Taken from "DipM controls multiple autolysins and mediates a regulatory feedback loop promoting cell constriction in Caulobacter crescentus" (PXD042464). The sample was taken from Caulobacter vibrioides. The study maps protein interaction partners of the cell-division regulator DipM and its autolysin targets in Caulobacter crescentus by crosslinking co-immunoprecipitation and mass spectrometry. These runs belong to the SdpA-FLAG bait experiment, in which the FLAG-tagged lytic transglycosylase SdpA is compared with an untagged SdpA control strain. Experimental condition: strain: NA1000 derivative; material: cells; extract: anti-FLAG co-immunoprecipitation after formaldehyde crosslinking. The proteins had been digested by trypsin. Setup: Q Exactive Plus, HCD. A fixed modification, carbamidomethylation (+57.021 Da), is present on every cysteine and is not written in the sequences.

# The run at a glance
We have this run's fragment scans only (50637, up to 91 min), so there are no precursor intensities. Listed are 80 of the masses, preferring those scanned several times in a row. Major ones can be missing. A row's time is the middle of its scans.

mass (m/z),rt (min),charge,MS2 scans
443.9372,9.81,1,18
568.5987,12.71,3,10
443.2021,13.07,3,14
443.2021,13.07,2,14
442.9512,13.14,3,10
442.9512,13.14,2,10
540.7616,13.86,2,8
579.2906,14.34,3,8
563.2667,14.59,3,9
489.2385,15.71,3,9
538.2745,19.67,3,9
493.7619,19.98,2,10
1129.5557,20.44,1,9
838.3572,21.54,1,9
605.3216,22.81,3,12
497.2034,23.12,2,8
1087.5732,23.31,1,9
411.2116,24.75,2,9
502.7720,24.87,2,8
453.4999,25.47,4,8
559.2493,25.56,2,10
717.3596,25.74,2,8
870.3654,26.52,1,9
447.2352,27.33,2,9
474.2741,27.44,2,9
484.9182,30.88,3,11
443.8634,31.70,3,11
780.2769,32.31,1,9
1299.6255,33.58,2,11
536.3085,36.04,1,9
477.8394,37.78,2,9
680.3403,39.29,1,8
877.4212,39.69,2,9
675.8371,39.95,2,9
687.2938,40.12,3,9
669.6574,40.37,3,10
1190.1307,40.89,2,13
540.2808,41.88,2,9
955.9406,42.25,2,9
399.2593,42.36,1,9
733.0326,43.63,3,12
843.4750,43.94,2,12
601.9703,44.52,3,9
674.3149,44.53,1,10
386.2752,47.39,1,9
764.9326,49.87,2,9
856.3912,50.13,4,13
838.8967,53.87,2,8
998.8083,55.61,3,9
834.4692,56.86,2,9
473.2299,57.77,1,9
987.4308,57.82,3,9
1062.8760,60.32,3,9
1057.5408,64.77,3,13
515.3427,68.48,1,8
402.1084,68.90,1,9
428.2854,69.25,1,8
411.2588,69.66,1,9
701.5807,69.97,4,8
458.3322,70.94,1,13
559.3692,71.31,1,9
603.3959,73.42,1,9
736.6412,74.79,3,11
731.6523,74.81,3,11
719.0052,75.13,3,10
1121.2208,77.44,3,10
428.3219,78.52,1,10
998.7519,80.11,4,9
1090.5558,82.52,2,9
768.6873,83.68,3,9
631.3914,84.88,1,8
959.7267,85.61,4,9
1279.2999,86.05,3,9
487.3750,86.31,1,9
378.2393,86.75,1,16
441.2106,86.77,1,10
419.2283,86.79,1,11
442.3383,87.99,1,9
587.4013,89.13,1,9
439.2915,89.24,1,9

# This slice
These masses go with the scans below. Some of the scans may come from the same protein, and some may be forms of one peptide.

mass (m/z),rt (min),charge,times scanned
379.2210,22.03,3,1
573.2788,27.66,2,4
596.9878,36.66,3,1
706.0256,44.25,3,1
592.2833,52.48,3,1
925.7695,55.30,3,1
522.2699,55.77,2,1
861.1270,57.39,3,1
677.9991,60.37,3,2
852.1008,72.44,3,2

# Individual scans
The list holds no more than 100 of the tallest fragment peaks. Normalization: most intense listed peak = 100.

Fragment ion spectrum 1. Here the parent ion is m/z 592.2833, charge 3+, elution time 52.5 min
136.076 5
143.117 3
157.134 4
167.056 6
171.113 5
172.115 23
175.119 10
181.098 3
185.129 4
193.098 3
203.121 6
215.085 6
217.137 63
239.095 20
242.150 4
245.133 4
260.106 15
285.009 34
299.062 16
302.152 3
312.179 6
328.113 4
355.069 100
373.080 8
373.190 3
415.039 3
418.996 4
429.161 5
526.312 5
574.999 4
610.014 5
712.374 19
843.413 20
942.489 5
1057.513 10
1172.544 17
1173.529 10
Peak assignments:
y1+ +R 175.119
y2+ +H 312.179
y4+ +TL 526.312
y6+ +GE 712.374
y7+ +M 843.413
y8+ +V 942.489
y9+ +D 1057.513
y10+ +D 1172.544
b2+ +MI 245.133
b3+ +G 302.152
b4+ +A 373.190
a2+ 217.137
internal-IGA 242.150
internal-GAM 260.106
Call: MIGAMVDDVMGETLHR - 99%
Protein: Deoxyguanosinetriphosphate triphosphohydrolase-like protein (CCNA_02087, B8GX62)

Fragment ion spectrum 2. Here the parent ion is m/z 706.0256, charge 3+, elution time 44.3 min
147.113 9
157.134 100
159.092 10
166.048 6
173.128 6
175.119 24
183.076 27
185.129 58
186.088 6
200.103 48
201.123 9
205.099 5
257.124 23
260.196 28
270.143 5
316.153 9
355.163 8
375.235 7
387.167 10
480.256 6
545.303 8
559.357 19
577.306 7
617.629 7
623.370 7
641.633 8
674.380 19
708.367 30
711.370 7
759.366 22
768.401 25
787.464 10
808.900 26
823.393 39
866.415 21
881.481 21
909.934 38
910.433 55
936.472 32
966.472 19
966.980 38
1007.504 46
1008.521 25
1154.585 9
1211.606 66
Peak assignments: none made
Call: unknown
Some peaks fit a peptide that may have been co-isolated: AQGFALDYAEAVR (2+), giving y1+ 175.119, b2+ 200.103, b3+ 257.124, y5+ 545.303, y6+ 708.367, y7+ 823.393, y8+ 936.472, y10+ 1154.585, y11+ 1211.606

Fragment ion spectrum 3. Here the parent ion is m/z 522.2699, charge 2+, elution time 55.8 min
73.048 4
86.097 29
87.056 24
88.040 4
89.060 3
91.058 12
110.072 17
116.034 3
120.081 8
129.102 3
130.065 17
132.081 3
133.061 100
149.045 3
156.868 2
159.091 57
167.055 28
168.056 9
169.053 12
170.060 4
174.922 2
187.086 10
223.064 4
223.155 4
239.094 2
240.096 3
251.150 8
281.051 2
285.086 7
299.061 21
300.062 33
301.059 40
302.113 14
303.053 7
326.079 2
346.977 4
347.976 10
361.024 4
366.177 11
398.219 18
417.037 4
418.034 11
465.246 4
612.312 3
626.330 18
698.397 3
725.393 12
Peak assignments:
y1+ +N 133.061
b3+ +LFH 398.219
b5+ +LD 626.330
b6+ +V 725.393
y1-NH3+ 116.034
y2-NH3+ 302.113
internal-HL-CO 223.155
internal-HL 251.150
internal-HLD 366.177
internal-HLDV 465.246
imm. L/I 86.097
imm. N 87.056
imm. D 88.040
imm. H 110.072
imm. F 120.081
imm. W 159.091
Call: LFHLDVWN - 95%
Protein: Deoxyguanosinetriphosphate triphosphohydrolase-like protein (CCNA_02087, B8GX62)

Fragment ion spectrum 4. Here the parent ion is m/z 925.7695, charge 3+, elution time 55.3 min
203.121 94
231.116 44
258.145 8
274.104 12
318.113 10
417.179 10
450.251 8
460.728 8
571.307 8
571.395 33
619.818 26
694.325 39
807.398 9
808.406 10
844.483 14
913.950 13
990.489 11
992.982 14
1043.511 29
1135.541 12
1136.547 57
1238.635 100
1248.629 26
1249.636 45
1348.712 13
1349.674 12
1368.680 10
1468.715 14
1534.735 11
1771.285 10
Peak assignments:
y5+ 571.395
y8+ +GTD 844.483
y11+ +PHC 1238.635
y11++ 619.818
y13+ +TE 1468.715
y16++ +MNL 913.950
y18++ +GT 992.982
y19++ +T 1043.511
y20++ +W 1136.547
b2+ +MV 231.116
y12-H2O+ 1349.674
a2+ 203.121
internal-SGE 274.104
internal-EWT 417.179
Call: MVSGEWTGTMNLTEPHCGTDLGLLR - 90%
Protein: 3-methylmercaptopropionyl-CoA dehydrogenase (CCNA_00078, A0A0H3C3Q3)

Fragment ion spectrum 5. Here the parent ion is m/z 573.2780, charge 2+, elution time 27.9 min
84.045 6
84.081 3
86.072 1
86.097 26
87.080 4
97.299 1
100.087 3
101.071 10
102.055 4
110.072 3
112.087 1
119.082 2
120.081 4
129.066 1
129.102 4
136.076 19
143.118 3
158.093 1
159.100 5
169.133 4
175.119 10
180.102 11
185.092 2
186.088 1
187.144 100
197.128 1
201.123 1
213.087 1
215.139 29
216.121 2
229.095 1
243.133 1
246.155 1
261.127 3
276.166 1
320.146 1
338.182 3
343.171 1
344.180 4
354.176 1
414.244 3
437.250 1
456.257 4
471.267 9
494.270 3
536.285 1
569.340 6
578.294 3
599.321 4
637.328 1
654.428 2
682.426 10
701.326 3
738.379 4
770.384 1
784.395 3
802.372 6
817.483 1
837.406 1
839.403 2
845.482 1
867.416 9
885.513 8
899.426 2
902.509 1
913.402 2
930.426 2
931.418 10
Peak assignments: none made
Call: unknown

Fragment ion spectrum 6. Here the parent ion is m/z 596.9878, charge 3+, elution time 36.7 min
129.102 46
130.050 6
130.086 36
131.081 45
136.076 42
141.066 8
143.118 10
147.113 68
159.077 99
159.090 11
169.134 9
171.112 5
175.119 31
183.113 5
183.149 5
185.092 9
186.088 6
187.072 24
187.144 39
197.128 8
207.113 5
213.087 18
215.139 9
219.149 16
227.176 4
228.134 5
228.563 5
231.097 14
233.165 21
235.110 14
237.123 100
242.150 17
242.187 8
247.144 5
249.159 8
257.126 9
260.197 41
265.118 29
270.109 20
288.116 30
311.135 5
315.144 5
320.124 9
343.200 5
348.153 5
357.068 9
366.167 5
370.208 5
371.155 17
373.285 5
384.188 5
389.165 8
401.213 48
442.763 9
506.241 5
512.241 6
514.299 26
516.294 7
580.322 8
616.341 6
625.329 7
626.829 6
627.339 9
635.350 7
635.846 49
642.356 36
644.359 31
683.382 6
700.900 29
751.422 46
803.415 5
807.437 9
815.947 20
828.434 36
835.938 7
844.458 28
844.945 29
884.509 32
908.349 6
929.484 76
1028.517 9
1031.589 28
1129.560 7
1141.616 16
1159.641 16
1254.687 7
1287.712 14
Peak assignments:
y1+ +K 147.113
y2+ +L 260.197
y3+ +I 373.285
y3++ 187.144
y7+ 884.509
y7++ 442.763
y8+ +F 1031.589
y8++ 516.294
y9+ +Q 1159.641
y9++ 580.322
y10+ +Q 1287.712
y10++ 644.359
y11++ +L 700.900
y12++ +T 751.422
y13++ +E 815.947
y14++ +G 844.458
b2+ +TG 159.077
b3+ +E 288.116
b4+ +T 389.165
y1-H2O+ 129.102
y1-NH3+ 130.086
y2-H2O+ 242.187
y9-H2O+ 1141.616
y10-H2O++ 635.350
y10-NH3++ 635.846
y13-NH3++ 807.437
y14-NH3++ 835.938
b2-H2O+ 141.066
b3-H2O+ 270.109
b4-H2O+ 371.155
a2+ 131.081
internal-GE 187.072
internal-TL-H2O 197.128
internal-ET-H2O 213.087
internal-TL 215.139
internal-IL 227.176
internal-ET 231.097
internal-LQ 242.150
internal-QQ 257.126
internal-TLQ 343.200
internal-LQQ 370.208
internal-PREEI 625.329
Call: TGETLQQFPREEILK - 99%
Protein: FlaG superfamily protein (CCNA_01529, A0A0H3C860)

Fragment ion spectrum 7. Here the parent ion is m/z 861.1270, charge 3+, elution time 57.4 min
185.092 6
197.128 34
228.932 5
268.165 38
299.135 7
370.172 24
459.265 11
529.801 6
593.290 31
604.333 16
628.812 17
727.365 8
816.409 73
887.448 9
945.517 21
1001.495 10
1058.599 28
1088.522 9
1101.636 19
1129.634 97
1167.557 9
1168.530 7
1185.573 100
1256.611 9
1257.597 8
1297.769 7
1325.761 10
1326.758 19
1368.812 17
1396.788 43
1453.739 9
Peak assignments:
y6+ 604.333
y8+ +PD 816.409
y9+ +A 887.448
y10+ +N 1001.495
y11+ +S 1088.522
y12+ +P 1185.573
y12++ 593.290
y13+ +A 1256.611
y13++ 628.812
b9+ 945.517
b10+ +I 1058.599
b10++ 529.801
b11+ +A 1129.634
b13+ +PV 1325.761
b14+ +A 1396.788
y12-H2O+ 1167.557
a11+ 1101.636
a13+ 1297.769
internal-PS 185.092
internal-PV 197.128
internal-APV 268.165
internal-PSN 299.135
internal-APSN 370.172
Call: AALSAIRDFIAPVAPSNAPDLSEGAK - 90%
Protein: FlaG superfamily protein (CCNA_01529, A0A0H3C860)

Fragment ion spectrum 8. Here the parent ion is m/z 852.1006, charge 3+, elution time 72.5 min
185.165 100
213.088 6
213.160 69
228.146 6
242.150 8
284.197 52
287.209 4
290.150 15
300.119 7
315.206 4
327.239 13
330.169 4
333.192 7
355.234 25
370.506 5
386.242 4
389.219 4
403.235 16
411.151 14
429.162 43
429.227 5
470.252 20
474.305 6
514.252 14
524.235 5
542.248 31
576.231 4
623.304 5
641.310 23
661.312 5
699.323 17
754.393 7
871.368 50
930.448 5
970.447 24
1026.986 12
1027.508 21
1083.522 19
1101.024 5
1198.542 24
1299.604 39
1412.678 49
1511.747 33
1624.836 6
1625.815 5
Peak assignments:
y2+ +WK 333.192
y3+ +H 470.252
y5+ +ND 699.323
y7+ +GD 871.368
y8+ +V 970.447
y9+ +L 1083.522
y10+ +D 1198.542
y11+ +T 1299.604
y12+ +L 1412.678
y13+ +V 1511.747
y14+ +I 1624.836
y18++ 1026.986
b2+ +LV 213.160
b3+ +A 284.197
b4+ +A 355.234
b9+ 930.448
a2+ 185.165
a4+ 327.239
internal-PD 213.088
internal-VAA 242.150
internal-AAF 290.150
internal-PDS 300.119
internal-SEI 330.169
internal-VAAF 389.219
internal-PDSE 429.162
internal-PDSEI 542.248
internal-PDSEIV 641.310
Call: LVAAFPDSEIVLTDLVGDNDHWK - 99%
Protein: BolA/YrbA family protein (CC_2503, Q9A5E7)

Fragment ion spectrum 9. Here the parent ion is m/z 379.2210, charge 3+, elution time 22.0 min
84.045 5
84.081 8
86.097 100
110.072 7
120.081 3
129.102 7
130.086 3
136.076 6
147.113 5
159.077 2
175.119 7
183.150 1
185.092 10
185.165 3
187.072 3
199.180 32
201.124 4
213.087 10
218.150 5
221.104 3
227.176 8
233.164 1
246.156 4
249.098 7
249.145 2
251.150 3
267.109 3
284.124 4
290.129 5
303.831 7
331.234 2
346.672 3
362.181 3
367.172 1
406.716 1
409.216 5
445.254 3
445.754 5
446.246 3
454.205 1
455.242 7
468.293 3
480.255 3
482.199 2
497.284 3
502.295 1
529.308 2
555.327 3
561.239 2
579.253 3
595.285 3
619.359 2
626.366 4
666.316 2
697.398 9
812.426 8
Peak assignments:
y1+ +K 147.113
y2+ +A 218.150
y3+ +L 331.234
y4+ +H 468.293
y5+ +S 555.327
y6+ +A 626.366
y7+ +A 697.398
y8+ +D 812.426
y8++ 406.716
y9++ +P 455.242
y9+++ 303.831
b2+ +IL 227.176
y1-H2O+ 129.102
y1-NH3+ 130.086
y2-NH3+ 201.124
a2+ 199.180
internal-AS 159.077
internal-PD-CO 185.092
internal-DA 187.072
internal-PD 213.087
internal-HL 251.150
internal-PDA 284.124
internal-AASH 367.172
internal-ASHL 409.216
internal-PDAASH 579.253
imm. K-NH3 84.081
imm. L/I 86.097
imm. H 110.072
Call: ILPDAASHLAK - 99%
Protein: 3-methylmercaptopropionyl-CoA dehydrogenase (CCNA_00078, A0A0H3C3Q3)

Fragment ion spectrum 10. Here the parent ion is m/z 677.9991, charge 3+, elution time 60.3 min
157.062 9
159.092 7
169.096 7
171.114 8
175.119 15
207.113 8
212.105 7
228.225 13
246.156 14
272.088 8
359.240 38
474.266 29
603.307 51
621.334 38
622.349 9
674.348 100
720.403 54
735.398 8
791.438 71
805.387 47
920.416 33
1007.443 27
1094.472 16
Peak assignments:
y1+ +R 175.119
y2+ +A 246.156
y3+ +L 359.240
y4+ +D 474.266
y5+ +E 603.307
y6+ +A 674.348
y7+ +M 805.387
y8+ +D 920.416
y9+ +S 1007.443
y10+ +S 1094.472
b6+ 621.334
b7+ +V 720.403
b8+ +A 791.438
internal-VA 171.114
Call: ALDHALVAFSSDMAEDLAR - 99%
Protein: Deoxyguanosinetriphosphate triphosphohydrolase-like protein (CCNA_02087, B8GX62)

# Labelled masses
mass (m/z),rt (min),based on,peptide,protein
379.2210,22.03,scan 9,ILPDAASHLAK,3-methylmercaptopropionyl-CoA dehydrogenase (A0A0H3C3Q3)
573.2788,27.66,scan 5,unassigned,-
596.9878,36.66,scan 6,TGETLQQFPREEILK,FlaG superfamily protein (A0A0H3C860)
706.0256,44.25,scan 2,unassigned,-
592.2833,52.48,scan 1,MIGAMVDDVMGETLHR,CCNA_02087
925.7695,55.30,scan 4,MVSGEWTGTMNLTEPHCGTDLGLLR,3-methylmercaptopropionyl-CoA dehydrogenase (A0A0H3C3Q3)
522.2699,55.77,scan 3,LFHLDVWN,CCNA_02087
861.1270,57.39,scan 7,AALSAIRDFIAPVAPSNAPDLSEGAK,FlaG superfamily protein (A0A0H3C860)
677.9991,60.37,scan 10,ALDHALVAFSSDMAEDLAR,CCNA_02087
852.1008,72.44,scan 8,LVAAFPDSEIVLTDLVGDNDHWK,BolA/YrbA family protein (Q9A5E7)

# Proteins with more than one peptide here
- Scans 1, 3 and 10: 3 peptides of Deoxyguanosinetriphosphate triphosphohydrolase-like protein (CCNA_02087, B8GX62). These scans cover residues 261-276, 290-308 and 387-394 of its 394 residues.
- Scans 4 and 9: 2 peptides of 3-methylmercaptopropionyl-CoA dehydrogenase (CCNA_00078, A0A0H3C3Q3). These scans cover residues 154-178 and 571-581 of its 597 residues.
- Scans 6 and 7: 2 peptides of FlaG superfamily protein (CCNA_01529, A0A0H3C860). These scans cover residues 5-30 and 91-105 of its 122 residues.